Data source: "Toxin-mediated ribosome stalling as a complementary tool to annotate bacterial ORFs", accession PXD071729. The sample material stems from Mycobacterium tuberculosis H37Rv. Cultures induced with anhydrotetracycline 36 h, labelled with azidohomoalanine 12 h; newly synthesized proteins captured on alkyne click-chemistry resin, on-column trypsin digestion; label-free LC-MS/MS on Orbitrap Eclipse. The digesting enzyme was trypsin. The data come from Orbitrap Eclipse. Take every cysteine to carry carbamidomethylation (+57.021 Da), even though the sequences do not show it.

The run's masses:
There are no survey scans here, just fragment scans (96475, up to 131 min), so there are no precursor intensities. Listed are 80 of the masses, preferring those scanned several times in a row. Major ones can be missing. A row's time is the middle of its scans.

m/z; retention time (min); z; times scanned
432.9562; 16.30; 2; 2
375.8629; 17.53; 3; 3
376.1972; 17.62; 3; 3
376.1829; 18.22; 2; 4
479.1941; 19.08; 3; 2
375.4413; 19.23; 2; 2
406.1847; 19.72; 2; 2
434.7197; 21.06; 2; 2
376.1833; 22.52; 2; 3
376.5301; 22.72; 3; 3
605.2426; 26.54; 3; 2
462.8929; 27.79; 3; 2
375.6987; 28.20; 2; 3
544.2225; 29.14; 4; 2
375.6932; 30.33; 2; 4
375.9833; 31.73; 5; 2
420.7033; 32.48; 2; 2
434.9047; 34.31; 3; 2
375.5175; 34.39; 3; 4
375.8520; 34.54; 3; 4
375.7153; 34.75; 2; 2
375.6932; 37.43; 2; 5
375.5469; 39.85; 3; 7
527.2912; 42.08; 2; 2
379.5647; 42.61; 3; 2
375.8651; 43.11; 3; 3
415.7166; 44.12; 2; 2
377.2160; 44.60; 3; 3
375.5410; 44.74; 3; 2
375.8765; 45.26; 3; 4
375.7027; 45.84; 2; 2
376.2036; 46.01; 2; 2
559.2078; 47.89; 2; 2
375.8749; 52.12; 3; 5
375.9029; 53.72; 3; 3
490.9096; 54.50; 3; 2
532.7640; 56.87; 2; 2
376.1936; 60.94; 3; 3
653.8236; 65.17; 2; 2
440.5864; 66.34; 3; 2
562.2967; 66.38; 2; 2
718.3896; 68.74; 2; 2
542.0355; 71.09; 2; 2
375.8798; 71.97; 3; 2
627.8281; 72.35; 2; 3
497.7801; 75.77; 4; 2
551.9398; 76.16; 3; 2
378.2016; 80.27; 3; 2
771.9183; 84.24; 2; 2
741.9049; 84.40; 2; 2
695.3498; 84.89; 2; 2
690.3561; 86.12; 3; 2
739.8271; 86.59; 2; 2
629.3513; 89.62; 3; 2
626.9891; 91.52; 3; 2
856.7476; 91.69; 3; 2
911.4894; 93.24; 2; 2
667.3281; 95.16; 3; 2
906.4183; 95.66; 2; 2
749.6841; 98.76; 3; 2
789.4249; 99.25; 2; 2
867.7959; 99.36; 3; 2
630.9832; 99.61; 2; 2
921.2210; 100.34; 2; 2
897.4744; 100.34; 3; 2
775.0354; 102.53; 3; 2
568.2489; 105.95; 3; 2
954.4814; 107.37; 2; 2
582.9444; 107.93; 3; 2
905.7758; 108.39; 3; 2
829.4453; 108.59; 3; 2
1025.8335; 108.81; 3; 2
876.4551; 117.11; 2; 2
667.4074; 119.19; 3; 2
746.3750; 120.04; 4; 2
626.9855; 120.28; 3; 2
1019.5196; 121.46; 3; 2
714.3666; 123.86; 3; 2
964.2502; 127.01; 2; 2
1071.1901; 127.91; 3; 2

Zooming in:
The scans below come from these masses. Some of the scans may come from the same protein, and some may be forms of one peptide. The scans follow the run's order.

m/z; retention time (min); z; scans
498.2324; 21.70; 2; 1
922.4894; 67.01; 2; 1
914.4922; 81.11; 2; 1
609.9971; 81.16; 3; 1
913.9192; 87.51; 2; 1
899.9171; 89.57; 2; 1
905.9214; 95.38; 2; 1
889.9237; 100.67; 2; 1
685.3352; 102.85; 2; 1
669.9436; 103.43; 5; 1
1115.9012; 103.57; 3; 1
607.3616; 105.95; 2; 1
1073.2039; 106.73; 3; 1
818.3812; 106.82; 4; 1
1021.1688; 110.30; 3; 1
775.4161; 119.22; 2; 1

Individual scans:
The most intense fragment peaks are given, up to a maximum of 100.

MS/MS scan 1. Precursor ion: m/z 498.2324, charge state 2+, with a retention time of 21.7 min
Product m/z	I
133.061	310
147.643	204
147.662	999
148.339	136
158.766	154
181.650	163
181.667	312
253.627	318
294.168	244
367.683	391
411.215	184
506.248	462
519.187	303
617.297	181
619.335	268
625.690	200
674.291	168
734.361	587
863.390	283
Interpreted peaks:
y1: 133.061
b2: 294.168
b4: 506.248
b4++: 253.627
b5: 619.335
b6: 734.361
b6++: 367.683
Sequences that fit:
* RHPDLDEN - 99%
Source protein: Putative acyltransferase Rv0859 (fadA, O53871)

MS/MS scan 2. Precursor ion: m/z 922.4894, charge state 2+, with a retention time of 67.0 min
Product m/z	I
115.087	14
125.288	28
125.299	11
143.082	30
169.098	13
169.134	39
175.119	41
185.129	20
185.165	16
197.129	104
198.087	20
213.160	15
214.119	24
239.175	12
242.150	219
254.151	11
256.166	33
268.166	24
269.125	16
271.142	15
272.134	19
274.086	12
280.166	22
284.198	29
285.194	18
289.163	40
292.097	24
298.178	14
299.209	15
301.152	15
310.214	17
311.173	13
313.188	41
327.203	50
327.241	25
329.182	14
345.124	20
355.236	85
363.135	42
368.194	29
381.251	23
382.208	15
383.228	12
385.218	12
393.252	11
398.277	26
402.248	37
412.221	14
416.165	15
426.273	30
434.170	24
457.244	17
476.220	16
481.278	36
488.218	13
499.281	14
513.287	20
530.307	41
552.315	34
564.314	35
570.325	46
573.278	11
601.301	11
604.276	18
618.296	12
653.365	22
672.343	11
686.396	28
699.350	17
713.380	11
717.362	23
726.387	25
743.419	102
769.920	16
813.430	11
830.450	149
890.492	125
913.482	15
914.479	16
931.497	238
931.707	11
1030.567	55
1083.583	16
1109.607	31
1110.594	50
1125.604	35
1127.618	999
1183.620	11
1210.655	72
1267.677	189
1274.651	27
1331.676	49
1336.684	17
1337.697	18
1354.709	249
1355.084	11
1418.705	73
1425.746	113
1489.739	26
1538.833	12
Interpreted peaks:
y1: 175.119
y2: 289.163
y3: 402.248
y4: 530.307
y6: 686.396
y7: 743.419
y8: 830.450
y9: 931.497
y10: 1030.567
y11: 1127.618
y11++: 564.314
y12: 1274.651
y13: 1331.676
y14: 1418.705
y15: 1489.739
b2: 143.082
b3: 242.150
b4: 355.236
b5: 426.273
b7: 570.325
b8: 717.362
b10: 913.482
y2-NH3: 272.134
y3-NH3: 385.218
y7-NH3: 726.387
y8-NH3: 813.430
y9-NH3: 914.479
y9-H2O++: 457.244
y11-H2O: 1109.607
y11-NH3: 1110.594
y12-CH4SO: 1210.655
y13-CH4SO: 1267.677
y14-CH4SO: 1354.709
y15-CH4SO: 1425.746
y16-CH4SO: 1538.833
b7-H2O: 552.315
b8-CH4SO: 653.365
b8-H2O: 699.350
a2: 115.087
a4: 327.241
a5: 398.277
parent-CH4SO++: 890.492
int(PV-CO): 169.134
int(LA): 185.129
int(VL-CO): 185.165
int(PV): 197.129
int(VL): 213.160
int(GGV): 214.119
int(SGM(ox)-H2O): 274.086
int(PVT-H2O): 280.166
int(AVL): 284.198
int(SGM(ox)): 292.097
int(PVT): 298.178
int(SGGV): 301.152
int(LASG): 329.182
int(ASGM(ox)): 363.135
Sequences that fit:
* AAVLASGM(ox)PVTSGGVQLNR - 99%
Source protein: Putative acyltransferase Rv0859 (fadA, O53871)

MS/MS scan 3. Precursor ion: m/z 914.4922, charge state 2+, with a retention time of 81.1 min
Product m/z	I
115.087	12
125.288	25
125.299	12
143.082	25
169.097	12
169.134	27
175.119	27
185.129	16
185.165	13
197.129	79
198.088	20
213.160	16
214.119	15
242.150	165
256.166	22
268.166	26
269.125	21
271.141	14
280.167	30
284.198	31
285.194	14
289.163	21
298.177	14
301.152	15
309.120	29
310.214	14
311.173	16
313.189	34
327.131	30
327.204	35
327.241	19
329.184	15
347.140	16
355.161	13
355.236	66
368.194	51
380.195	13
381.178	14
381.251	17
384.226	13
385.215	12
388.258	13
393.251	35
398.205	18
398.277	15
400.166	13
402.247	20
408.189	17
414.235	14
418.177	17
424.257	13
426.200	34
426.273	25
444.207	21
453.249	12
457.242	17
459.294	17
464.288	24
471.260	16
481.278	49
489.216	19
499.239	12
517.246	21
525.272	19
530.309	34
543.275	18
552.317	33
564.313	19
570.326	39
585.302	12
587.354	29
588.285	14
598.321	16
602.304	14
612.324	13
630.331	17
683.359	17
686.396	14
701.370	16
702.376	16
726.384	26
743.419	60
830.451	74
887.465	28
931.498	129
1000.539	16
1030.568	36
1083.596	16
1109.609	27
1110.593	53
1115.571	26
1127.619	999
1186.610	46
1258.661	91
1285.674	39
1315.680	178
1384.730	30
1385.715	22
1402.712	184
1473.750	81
Relative to scan 2, this peptide measures about 15.99 Da lighter. Shared peaks include that scan's y4, y6, y7, y8, y9, y10, y11 and y11++. Moved by the same mass: that scan's b8 to 701.370, y12 to 1258.661, y13 to 1315.680, y14 to 1402.712, y15 to 1473.750.
Interpreted peaks:
y1: 175.119
y2: 289.163
y3: 402.247
y4: 530.309
y6: 686.396
y7: 743.419
y8: 830.451
y9: 931.498
y10: 1030.568
y11: 1127.619
y11++: 564.313
y12: 1258.661
y13: 1315.680
y14: 1402.712
y15: 1473.750
b2: 143.082
b3: 242.150
b4: 355.236
b5: 426.273
b7: 570.326
b8: 701.370
y7-NH3: 726.384
y9-H2O++: 457.242
y11-H2O: 1109.609
y11-NH3: 1110.593
b7-H2O: 552.317
b8-H2O: 683.359
a2: 115.087
a4: 327.241
a5: 398.277
int(PV-CO): 169.134
int(LA): 185.129
int(VL-CO): 185.165
int(PV): 197.129
int(VL): 213.160
int(GGV): 214.119
int(PVT-H2O): 280.167
int(AVL): 284.198
int(PVT): 298.177
int(SGGV): 301.152
int(LASG): 329.184
int(ASGM): 347.140
Sequences that fit:
* AAVLASGMPVTSGGVQLNR - 99%
Source protein: Putative acyltransferase Rv0859 (fadA, O53871)

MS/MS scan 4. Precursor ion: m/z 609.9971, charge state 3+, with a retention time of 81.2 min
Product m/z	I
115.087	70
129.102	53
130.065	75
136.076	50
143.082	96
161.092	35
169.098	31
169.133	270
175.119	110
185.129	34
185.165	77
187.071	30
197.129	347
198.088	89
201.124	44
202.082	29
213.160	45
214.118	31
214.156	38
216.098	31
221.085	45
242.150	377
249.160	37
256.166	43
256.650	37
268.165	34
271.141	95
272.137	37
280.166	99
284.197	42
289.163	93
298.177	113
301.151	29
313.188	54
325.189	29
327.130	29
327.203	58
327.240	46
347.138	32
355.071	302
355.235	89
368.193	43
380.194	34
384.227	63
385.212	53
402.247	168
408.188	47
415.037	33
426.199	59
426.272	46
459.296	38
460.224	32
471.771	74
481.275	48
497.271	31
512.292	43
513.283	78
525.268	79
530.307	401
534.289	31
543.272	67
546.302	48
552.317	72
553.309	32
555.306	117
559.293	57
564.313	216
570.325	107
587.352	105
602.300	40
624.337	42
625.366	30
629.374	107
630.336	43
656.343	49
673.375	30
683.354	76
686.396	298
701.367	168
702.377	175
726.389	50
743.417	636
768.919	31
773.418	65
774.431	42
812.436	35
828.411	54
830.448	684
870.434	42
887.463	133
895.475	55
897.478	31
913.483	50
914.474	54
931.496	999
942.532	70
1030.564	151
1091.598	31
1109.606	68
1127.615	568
The same neutral mass as scan 3, at another charge and at about the same time. Shared peaks include scan 3's y4, y6, y7, y8, y9, y10, y11 and y11++.
Interpreted peaks:
y1: 175.119
y2: 289.163
y3: 402.247
y4: 530.307
y5: 629.374
y6: 686.396
y7: 743.417
y8: 830.448
y9: 931.496
y10: 1030.564
y11: 1127.615
y11++: 564.313
b2: 143.082
b3: 242.150
b4: 355.235
b5: 426.272
b7: 570.325
b8: 701.367
y2-NH3: 272.137
y4-H2O: 512.292
y4-NH3: 513.283
y7-NH3: 726.389
y8-H2O: 812.436
y9-H2O: 913.483
y9-NH3: 914.474
y11-H2O: 1109.606
y11-H2O++: 555.306
b7-H2O: 552.317
b8-H2O: 683.354
a2: 115.087
a3: 214.156
a4: 327.240
a8: 673.375
int(PV-CO): 169.133
int(LA): 185.129
int(VL-CO): 185.165
int(PV): 197.129
int(ASG-H2O): 198.088
int(VT): 201.124
int(SGG): 202.082
int(VL): 213.160
int(GGV): 214.118
int(ASG): 216.098
int(PVT-H2O): 280.166
int(AVL): 284.197
int(PVT): 298.177
int(SGGV): 301.151
int(ASGM): 347.138
int(PVTS): 385.212
Sequences that fit:
* AAVLASGMPVTSGGVQLNR - 99%
Source protein: Putative acyltransferase Rv0859 (fadA, O53871)

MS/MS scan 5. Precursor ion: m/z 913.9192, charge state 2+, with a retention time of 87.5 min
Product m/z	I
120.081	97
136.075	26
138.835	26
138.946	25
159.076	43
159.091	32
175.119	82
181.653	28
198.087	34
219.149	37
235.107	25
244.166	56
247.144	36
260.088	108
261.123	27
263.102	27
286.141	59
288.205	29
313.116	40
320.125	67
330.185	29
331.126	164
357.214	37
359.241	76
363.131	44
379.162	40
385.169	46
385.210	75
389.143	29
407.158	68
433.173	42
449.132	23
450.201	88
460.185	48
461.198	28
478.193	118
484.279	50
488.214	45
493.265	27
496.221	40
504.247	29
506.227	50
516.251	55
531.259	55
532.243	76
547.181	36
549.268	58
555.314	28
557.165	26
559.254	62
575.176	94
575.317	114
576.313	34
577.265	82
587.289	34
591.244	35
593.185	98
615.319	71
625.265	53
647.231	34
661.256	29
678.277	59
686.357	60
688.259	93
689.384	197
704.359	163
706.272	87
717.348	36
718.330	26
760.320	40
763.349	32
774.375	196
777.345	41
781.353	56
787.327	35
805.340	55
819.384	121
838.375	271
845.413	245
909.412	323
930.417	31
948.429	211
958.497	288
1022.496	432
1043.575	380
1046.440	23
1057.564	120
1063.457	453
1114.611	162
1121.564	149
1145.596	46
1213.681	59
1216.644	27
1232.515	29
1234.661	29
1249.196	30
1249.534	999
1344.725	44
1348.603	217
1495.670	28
Interpreted peaks:
y1: 175.119
y4: 496.221
y5: 625.265
y7: 781.353
y8: 838.375
y9: 909.412
y10: 1022.496
y11: 1121.564
y12: 1234.661
b3: 363.131
b5: 593.185
b6: 706.272
b7: 805.340
y7-H2O: 763.349
y8-CH4SO: 774.375
y9-CH4SO: 845.413
y10-CH4SO: 958.497
y11-CH4SO: 1057.564
y12-H2O: 1216.644
b5-H2O: 575.176
b6-H2O: 688.259
b7-H2O: 787.327
a6: 678.277
a7: 777.345
int(GVE): 286.141
int(W(diox)DD): 449.132
imm W: 159.091
Sequences that fit:
* SGW(diox)DDLVLAGGVESM(ox)SR - 85%
Source protein: Putative acyltransferase Rv0859 (fadA, O53871)

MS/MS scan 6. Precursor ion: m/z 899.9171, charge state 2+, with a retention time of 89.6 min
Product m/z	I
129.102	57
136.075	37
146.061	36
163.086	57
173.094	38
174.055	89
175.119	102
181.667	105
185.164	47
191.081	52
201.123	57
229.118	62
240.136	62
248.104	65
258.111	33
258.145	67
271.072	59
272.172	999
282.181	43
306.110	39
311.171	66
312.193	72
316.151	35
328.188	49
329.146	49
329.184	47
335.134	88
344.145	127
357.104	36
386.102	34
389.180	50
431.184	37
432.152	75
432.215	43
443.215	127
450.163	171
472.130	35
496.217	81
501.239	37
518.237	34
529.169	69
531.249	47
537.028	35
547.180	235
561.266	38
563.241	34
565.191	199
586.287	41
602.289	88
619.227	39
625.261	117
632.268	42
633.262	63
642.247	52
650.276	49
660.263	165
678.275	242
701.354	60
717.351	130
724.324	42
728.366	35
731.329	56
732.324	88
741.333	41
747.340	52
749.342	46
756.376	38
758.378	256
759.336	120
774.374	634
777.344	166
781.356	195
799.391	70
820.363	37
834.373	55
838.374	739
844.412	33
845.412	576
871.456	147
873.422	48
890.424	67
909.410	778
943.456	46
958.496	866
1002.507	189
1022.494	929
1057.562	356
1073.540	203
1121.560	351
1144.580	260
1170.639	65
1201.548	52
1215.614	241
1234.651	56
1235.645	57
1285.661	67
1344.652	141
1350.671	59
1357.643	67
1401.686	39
Relative to scan 5, this peptide measures about 28.00 Da lighter. Shared peaks include scan 5's y4, y5, y7, y8, y9, y10, y11 and y12. Moved by the same mass: scan 5's b3 to 335.134, b5 to 565.191, b6 to 678.275, b7 to 777.344.
Interpreted peaks:
y1: 175.119
y4: 496.217
y5: 625.261
y6: 724.324
y7: 781.356
y8: 838.374
y9: 909.410
y10: 1022.494
y11: 1121.560
y12: 1234.651
b3: 335.134
b4: 450.163
b5: 565.191
b6: 678.275
b7: 777.344
b8: 890.424
y5-CH4SO: 561.266
y7-CH4SO: 717.351
y8-CH4SO: 774.374
y8-H2O: 820.363
y9-CH4SO: 845.412
y10-CH4SO: 958.496
y11-CH4SO: 1057.562
b4-H2O: 432.152
b5-H2O: 547.180
b6-H2O: 660.263
b7-H2O: 759.336
b9-H2O: 943.456
a6: 650.276
a7: 749.342
int(VES): 316.151
int(DLV): 328.188
int(DDL): 344.145
int(DDLV): 443.215
y12 iso1: 1235.645
Sequences that fit:
* SGW(kyn)DDLVLAGGVESM(ox)SR - 85%
Source protein: Putative acyltransferase Rv0859 (fadA, O53871)

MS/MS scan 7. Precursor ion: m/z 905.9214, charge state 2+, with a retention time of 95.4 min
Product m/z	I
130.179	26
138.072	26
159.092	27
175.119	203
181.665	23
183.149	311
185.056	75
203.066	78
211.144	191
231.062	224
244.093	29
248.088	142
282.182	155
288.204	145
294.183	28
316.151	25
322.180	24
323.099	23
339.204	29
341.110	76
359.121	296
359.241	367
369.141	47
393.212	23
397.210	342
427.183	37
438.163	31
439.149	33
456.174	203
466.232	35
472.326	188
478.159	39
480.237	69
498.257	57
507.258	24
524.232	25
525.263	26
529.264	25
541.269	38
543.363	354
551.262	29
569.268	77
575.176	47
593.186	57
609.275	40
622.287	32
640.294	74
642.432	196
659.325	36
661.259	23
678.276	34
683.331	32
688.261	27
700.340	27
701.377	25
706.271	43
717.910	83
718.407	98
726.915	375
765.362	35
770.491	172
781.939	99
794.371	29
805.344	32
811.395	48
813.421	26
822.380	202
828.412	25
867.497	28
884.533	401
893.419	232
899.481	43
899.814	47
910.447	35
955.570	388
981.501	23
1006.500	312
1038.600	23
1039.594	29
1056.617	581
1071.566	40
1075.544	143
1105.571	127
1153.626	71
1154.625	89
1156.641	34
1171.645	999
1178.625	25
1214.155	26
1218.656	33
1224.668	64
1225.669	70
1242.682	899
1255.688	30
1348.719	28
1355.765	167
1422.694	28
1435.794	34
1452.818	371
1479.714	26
Interpreted peaks:
y1: 175.119
y7: 765.362
y8: 822.380
y9: 893.419
y10: 1006.500
y11: 1105.571
y12: 1218.656
b4: 478.159
b5: 593.186
b6: 706.271
b7: 805.344
b5-H2O: 575.176
b6-H2O: 688.261
a6: 678.276
imm W: 159.092
Sequences that fit:
* SGW(diox)DDLVLAGGVESMSR - 40%
Source protein: Putative acyltransferase Rv0859 (fadA, O53871), if the peptide is right

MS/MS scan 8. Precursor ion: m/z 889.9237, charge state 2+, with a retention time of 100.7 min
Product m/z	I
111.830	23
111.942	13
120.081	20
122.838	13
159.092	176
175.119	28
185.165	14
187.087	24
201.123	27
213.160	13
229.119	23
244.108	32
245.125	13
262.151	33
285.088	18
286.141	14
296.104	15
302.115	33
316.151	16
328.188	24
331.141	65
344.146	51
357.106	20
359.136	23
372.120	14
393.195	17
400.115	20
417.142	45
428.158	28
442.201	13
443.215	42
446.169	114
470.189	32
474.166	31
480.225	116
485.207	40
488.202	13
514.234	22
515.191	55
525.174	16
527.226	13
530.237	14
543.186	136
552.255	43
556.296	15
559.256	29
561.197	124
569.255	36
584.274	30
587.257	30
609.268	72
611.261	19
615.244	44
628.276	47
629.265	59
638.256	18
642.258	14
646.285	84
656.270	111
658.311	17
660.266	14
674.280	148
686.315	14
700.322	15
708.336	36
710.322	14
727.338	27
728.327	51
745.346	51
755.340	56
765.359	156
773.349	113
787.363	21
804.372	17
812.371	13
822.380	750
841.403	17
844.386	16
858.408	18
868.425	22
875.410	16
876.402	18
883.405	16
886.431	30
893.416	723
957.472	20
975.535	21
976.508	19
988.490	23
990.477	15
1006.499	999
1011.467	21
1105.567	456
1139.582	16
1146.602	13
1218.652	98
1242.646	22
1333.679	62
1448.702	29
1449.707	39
Interpreted peaks:
y1: 175.119
y2: 262.151
y3: 393.195
y4: 480.225
y5: 609.268
y6: 708.336
y7: 765.359
y8: 822.380
y9: 893.416
y10: 1006.499
y11: 1105.567
y12: 1218.652
y13: 1333.679
y14: 1448.702
b3: 331.141
b4: 446.169
b5: 561.197
b6: 674.280
b7: 773.349
b8: 886.431
b9: 957.472
y2-NH3: 245.125
y8-H2O: 804.372
y9-H2O: 875.410
y10-H2O: 988.490
b4-H2O: 428.158
b5-H2O: 543.186
b6-H2O: 656.270
b7-H2O: 755.340
b8-H2O: 868.425
a6: 646.285
int(LV-CO): 185.165
int(DL-CO): 201.123
int(LV): 213.160
int(DL): 229.119
int(GW): 244.108
int(GVE): 286.141
int(WD): 302.115
int(VES): 316.151
int(DLV): 328.188
int(DDL): 344.146
int(GWD): 359.136
int(WDD): 417.142
int(DDLV): 443.215
int(GWDD): 474.166
imm W: 159.092
y14 iso1: 1449.707
Sequences that fit:
* SGWDDLVLAGGVESMSR - 99%
Source protein: Putative acyltransferase Rv0859 (fadA, O53871)
Another precursor seems to contribute: HSVNNPYAQFQDEYTLDDILASK/3 at m/z 890.09, with b5 552.255, b7 812.371, b8 883.405, y9 975.535, b9 1011.467

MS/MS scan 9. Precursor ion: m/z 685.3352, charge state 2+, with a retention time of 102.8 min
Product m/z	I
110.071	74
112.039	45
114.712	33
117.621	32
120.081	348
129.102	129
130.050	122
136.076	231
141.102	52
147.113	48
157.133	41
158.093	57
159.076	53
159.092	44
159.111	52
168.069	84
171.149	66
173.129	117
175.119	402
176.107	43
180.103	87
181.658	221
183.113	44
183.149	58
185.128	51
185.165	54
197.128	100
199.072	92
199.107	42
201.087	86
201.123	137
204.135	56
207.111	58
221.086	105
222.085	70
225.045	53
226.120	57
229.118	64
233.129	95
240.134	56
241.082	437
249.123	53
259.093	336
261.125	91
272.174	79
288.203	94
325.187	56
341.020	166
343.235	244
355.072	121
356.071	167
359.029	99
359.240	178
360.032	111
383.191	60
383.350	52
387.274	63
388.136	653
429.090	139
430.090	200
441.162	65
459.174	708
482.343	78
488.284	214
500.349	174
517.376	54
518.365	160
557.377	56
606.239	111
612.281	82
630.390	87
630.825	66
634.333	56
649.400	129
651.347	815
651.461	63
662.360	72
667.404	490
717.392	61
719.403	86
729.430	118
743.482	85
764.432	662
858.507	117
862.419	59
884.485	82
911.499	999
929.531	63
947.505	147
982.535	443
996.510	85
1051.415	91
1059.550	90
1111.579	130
Interpreted peaks:
y1: 175.119
y2: 288.203
y3: 359.240
y4: 488.284
y5: 651.347
y6: 764.432
y7: 911.499
y8: 982.535
y9: 1111.579
b1: 130.050
b2: 259.093
b3: 388.136
b4: 459.174
b5: 606.239
y1-NH3: 158.093
b2-H2O: 241.082
b4-H2O: 441.162
int(AI-CO): 157.133
int(AI): 185.128
int(EA): 201.087
imm F: 120.081
imm Y: 136.076
Sequences that fit:
* (ac)-SEEAFIYEAIR - 99%
Source protein: Putative acyltransferase Rv0859 (fadA, O53871)

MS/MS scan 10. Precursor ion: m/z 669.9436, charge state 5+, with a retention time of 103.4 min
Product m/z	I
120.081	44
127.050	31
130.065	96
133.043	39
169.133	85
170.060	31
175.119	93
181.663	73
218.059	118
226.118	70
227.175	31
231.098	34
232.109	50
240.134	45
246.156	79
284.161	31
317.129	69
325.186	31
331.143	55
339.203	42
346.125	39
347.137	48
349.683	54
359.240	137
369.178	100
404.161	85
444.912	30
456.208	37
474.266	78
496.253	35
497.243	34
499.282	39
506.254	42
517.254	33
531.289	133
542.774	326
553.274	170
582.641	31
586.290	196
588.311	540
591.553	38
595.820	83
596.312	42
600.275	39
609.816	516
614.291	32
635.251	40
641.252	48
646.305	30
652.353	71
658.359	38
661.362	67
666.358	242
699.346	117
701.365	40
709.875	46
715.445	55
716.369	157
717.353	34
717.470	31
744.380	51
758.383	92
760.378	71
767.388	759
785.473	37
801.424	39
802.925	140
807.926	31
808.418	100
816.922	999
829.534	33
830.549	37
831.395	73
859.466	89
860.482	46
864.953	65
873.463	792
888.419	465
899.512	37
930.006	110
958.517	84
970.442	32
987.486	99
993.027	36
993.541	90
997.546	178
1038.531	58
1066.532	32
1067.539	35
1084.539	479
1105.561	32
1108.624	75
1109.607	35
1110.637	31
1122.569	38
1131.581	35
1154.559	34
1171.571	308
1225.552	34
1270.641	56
Interpreted peaks:
y1: 175.119
y2: 246.156
y3: 359.240
y4: 474.266
y5: 531.289
y6: 588.311
y7: 716.369
y8: 831.395
y9: 888.419
y10: 987.486
y11: 1084.539
y11++: 542.774
y12: 1171.571
y12++: 586.290
y13: 1270.641
b8++: 496.253
b9++: 553.274
b10++: 609.816
b11++: 666.358
b12++: 709.875
b13++: 767.388
b14++: 816.922
b15++: 873.463
b15+++: 582.641
b16++: 930.006
b17++: 958.517
b18++: 1038.531
b20++: 1131.581
y7-NH3: 699.346
y7-H2O++: 349.683
y11-H2O: 1066.532
b12-NH3++: 701.365
b13-H2O++: 758.383
b15-NH3++: 864.953
b20-H2O++: 1122.569
int(GC): 218.059
int(LI): 227.175
int(VSP): 284.161
int(GCV): 317.129
int(LGC): 331.143
int(CVS): 347.137
int(PVGD): 369.178
int(GCVS): 404.161
imm C(cam): 133.043
y11-H2O iso1: 1067.539
Sequences that fit:
* KRHPDLDENLISDVILGCVSPVGDQGGDIAR - 99%
Source protein: Putative acyltransferase Rv0859 (fadA, O53871)

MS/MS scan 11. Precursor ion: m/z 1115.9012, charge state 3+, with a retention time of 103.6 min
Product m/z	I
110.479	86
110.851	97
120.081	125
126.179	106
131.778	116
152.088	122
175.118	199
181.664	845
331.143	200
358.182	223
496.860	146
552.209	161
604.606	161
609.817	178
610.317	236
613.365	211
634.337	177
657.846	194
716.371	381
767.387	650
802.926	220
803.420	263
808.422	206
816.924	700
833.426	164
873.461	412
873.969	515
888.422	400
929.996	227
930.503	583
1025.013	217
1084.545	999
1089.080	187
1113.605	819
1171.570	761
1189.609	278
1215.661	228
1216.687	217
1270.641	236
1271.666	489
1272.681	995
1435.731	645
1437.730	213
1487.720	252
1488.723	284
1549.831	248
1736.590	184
The same neutral mass as scan 10, at another charge and at about the same time. Shared peaks include that scan's b15++, b16++, y1, y7, y9, y11, y12 and y13.
Interpreted peaks:
y1: 175.118
y7: 716.371
y9: 888.422
y11: 1084.545
y12: 1171.570
y13: 1270.641
y15: 1487.720
b5: 634.337
b10++: 609.817
b13++: 767.387
b14++: 816.924
b15++: 873.461
b16++: 929.996
b11-NH3++: 657.846
b14-NH3++: 808.422
int(LGC): 331.143
b10++ iso1: 610.317
b15++ iso1: 873.969
y15 iso1: 1488.723
Sequences that fit:
* KRHPDLDENLISDVILGCVSPVGDQGGDIAR - 90%
Source protein: Putative acyltransferase Rv0859 (fadA, O53871)

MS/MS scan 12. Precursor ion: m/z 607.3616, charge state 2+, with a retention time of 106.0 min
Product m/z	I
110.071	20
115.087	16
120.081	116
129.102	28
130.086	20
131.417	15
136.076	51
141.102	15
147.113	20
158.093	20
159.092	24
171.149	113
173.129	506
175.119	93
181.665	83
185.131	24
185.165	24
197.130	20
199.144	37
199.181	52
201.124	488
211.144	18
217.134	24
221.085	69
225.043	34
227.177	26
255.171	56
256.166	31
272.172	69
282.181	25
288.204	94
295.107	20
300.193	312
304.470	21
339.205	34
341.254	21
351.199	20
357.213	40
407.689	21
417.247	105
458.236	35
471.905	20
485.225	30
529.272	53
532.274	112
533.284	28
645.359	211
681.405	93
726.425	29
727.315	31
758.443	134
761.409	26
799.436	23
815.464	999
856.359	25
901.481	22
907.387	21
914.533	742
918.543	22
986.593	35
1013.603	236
Interpreted peaks:
y1: 175.119
y2: 288.204
y3: 417.247
y4: 532.274
y5: 645.359
y6: 758.443
y7: 815.464
y8: 914.533
y9: 1013.603
b2: 201.124
b3: 300.193
y1-NH3: 158.093
b3-H2O: 282.181
a2: 173.129
int(VV-CO): 171.149
int(VV): 199.144
int(LI-CO): 199.181
int(LI): 227.177
int(VVG): 256.166
Sequences that fit:
* SLVVGLIDELR - 99%
Source protein: Putative acyltransferase Rv0859 (fadA, O53871)

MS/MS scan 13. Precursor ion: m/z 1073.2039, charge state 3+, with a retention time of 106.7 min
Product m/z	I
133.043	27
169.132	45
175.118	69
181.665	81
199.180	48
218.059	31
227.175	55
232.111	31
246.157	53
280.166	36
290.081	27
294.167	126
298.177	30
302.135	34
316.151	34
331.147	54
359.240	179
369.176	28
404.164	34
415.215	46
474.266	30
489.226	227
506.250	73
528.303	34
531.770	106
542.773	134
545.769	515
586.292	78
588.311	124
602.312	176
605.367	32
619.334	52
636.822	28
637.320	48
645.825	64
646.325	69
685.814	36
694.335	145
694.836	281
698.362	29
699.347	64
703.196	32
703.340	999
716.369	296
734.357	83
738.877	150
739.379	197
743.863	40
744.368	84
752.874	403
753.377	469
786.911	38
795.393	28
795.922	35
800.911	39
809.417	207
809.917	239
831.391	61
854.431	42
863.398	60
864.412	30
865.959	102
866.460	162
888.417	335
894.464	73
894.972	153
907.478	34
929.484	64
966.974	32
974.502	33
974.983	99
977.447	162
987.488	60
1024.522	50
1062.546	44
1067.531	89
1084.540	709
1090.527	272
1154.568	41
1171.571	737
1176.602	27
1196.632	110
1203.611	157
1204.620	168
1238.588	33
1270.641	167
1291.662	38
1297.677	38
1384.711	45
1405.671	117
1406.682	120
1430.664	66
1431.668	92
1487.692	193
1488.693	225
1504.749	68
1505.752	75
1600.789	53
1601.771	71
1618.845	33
Relative to scan 10, the neutral mass is about 128.09 Da lighter. Shared peaks include scan 10's y8, y9, y10, y11, y11++, y12, y12++ and y13. Shifted by that mass, divided by the ion's charge: that scan's b9++ to 489.226 (b8++ here), b10++ to 545.769 (b9++ here), b11++ to 602.312 (b10++ here), b12++ to 645.825 (b11++ here), b13++ to 703.340 (b12++ here).
Interpreted peaks:
y1: 175.118
y2: 246.157
y3: 359.240
y4: 474.266
y6: 588.311
y7: 716.369
y8: 831.391
y9: 888.417
y10: 987.488
y11: 1084.540
y11++: 542.773
y12: 1171.571
y12++: 586.292
y13: 1270.641
y14: 1430.664
y15: 1487.692
y16: 1600.789
b2: 294.167
b4: 506.250
b5: 619.334
b6: 734.357
b7: 863.398
b8: 977.447
b8++: 489.226
b9: 1090.527
b9++: 545.769
b10: 1203.611
b10++: 602.312
b11++: 645.825
b12: 1405.671
b12++: 703.340
b13: 1504.749
b13++: 752.874
b14++: 809.417
b15++: 865.959
b16++: 894.464
b19++: 1067.531
y7-H2O: 698.362
y7-NH3: 699.347
b11-H2O++: 636.822
b11-NH3++: 637.320
b12-H2O++: 694.335
b13-H2O++: 743.863
b13-NH3++: 744.368
b14-NH3++: 800.911
int(LI-CO): 199.180
int(GC): 218.059
int(LI): 227.175
int(SDV): 302.135
int(ISD): 316.151
int(LGC): 331.147
int(PVGD): 369.176
int(GCVS): 404.164
imm C(cam): 133.043
b11++ iso1: 646.325
b13++ iso1: 753.377
b14++ iso1: 809.917
b15++ iso1: 866.460
b16++ iso1: 894.972
b10 iso1: 1204.620
b12 iso1: 1406.682
y14 iso1: 1431.668
y15 iso1: 1488.693
b13 iso1: 1505.752
Sequences that fit:
* RHPDLDENLISDVILGCVSPVGDQGGDIAR - 99%
Source protein: Putative acyltransferase Rv0859 (fadA, O53871)

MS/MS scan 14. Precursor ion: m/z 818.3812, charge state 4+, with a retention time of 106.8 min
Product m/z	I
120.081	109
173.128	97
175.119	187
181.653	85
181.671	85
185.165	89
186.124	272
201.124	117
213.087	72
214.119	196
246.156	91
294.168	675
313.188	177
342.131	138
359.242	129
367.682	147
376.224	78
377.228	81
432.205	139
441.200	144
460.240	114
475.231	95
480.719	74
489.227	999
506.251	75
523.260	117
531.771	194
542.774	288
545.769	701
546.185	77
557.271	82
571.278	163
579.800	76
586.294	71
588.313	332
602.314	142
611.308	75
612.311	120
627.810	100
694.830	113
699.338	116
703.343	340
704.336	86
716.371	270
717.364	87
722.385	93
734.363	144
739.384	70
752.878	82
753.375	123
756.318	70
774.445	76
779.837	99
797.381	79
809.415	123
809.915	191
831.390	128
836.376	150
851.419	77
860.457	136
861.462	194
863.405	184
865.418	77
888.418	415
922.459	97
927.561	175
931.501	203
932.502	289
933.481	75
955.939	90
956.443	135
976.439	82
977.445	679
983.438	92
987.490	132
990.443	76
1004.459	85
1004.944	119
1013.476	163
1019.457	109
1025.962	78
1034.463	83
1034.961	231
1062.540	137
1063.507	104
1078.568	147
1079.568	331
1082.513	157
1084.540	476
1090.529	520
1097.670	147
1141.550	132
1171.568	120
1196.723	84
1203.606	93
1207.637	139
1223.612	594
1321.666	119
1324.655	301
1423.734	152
Interpreted peaks: no ion series assigned
Sequences that fit: not identified

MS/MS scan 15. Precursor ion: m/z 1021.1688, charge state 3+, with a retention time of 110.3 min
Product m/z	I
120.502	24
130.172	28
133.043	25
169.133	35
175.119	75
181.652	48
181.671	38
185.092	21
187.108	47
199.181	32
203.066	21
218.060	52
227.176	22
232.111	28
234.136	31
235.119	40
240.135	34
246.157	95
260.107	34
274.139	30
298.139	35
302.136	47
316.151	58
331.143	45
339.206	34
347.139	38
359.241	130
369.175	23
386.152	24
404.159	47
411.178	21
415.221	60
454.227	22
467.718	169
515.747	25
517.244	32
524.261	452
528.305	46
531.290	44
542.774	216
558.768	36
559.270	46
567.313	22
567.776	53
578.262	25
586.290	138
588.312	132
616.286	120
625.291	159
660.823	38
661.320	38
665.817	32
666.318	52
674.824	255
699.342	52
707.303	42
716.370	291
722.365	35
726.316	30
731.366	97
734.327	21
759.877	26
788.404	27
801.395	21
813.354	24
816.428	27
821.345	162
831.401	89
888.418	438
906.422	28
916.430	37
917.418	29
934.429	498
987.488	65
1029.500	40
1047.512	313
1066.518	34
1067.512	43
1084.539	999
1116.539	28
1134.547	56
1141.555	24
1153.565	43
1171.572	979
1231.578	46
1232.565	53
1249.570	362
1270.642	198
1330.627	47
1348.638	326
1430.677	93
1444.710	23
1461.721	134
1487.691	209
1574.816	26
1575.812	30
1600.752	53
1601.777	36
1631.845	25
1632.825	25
Relative to scan 13, this peptide measures about 156.11 Da lighter. The peaks in common include that scan's y10, y11, y11++, y12, y12++, y13, y14 and y15. Moved by the same mass, divided by the ion's charge: that scan's b6 to 578.262 (b5 here), b7 to 707.303 (b6 here), b8 to 821.345 (b7 here), b8++ to 411.178 (b7++ here), b9 to 934.429 (b8 here).
Interpreted peaks:
y1: 175.119
y2: 246.157
y3: 359.241
y5: 531.290
y6: 588.312
y7: 716.370
y8: 831.401
y9: 888.418
y10: 987.488
y11: 1084.539
y11++: 542.774
y12: 1171.572
y12++: 586.290
y13: 1270.642
y14: 1430.677
y15: 1487.691
b2: 235.119
b5: 578.262
b6: 707.303
b7: 821.345
b7++: 411.178
b8: 934.429
b8++: 467.718
b9: 1047.512
b9++: 524.261
b10: 1134.547
b10++: 567.776
b11: 1249.570
b11++: 625.291
b12: 1348.638
b12++: 674.824
b13: 1461.721
b13++: 731.366
b14: 1574.816
b15: 1631.845
b15++: 816.428
y7-NH3: 699.342
y11-NH3: 1067.512
y12-H2O: 1153.565
b9-H2O: 1029.500
b9-NH3++: 515.747
b10-H2O: 1116.539
b10-H2O++: 558.768
b11-H2O++: 616.286
b12-H2O: 1330.627
b12-H2O++: 665.817
b12-NH3++: 666.318
b13-NH3: 1444.710
b13-H2O++: 722.365
int(SP): 185.092
int(VS): 187.108
int(LI-CO): 199.181
int(SD): 203.066
int(GC): 218.060
int(LI): 227.176
int(CV-CO): 232.111
int(CV): 260.107
int(ISD-H2O): 298.139
int(SDV): 302.136
int(ISD): 316.151
int(LGC): 331.143
int(CVS): 347.139
int(PVGD): 369.175
int(GCVS): 404.159
int(ISDV): 415.221
imm C(cam): 133.043
b10-H2O++ iso1: 559.270
b14 iso1: 1575.812
Sequences that fit:
* HPDLDENLISDVILGCVSPVGDQGGDIAR - 99%
Source protein: Putative acyltransferase Rv0859 (fadA, O53871)

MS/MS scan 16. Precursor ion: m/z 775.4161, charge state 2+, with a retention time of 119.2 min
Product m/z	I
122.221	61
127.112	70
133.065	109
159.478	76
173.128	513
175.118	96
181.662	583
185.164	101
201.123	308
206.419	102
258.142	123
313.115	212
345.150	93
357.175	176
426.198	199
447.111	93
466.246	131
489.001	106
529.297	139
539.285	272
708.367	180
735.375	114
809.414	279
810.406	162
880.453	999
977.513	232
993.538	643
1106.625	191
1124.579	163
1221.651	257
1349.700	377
Interpreted peaks:
y1: 175.118
y4: 466.246
y6: 708.367
y7: 809.414
y8: 880.453
y9: 993.538
y10: 1106.625
y11: 1221.651
y13: 1349.700
b2: 201.123
b3: 258.142
b5-H2O: 426.198
b6-H2O: 539.285
a2: 173.128
int(IGAD): 357.175
Sequences that fit:
* SIGADLIATIEGFSR - 99%
Source protein: Putative acyltransferase Rv0859 (fadA, O53871)

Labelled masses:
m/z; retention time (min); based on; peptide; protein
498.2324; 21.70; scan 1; RHPDLDEN; fadA
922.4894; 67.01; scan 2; AAVLASGM(ox)PVTSGGVQLNR; fadA
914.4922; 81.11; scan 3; AAVLASGMPVTSGGVQLNR; fadA
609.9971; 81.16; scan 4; AAVLASGMPVTSGGVQLNR; fadA
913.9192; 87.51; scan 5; SGW(diox)DDLVLAGGVESM(ox)SR; fadA
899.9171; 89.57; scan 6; SGW(kyn)DDLVLAGGVESM(ox)SR; fadA
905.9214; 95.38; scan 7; SGW(diox)DDLVLAGGVESMSR (only a guess); fadA, if the peptide is right
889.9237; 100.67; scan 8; SGWDDLVLAGGVESMSR; fadA
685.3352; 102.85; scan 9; (ac)-SEEAFIYEAIR; fadA
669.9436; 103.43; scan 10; KRHPDLDENLISDVILGCVSPVGDQGGDIAR; fadA
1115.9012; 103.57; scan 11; KRHPDLDENLISDVILGCVSPVGDQGGDIAR; fadA
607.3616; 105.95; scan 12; SLVVGLIDELR; fadA
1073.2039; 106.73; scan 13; RHPDLDENLISDVILGCVSPVGDQGGDIAR; fadA
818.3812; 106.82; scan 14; unknown; -
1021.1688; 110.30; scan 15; HPDLDENLISDVILGCVSPVGDQGGDIAR; fadA
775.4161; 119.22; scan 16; SIGADLIATIEGFSR; fadA

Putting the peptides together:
- Scans 1, 2, 3, 4, 5, 6, 8, 9, 10, 11, 12, 13, 15 and 16: 9 peptides of Putative acyltransferase Rv0859 (fadA, O53871). These scans cover residues 2-12, 30-90, 108-124 and 150-164 of its 403 residues. Scan 7 may belong here too.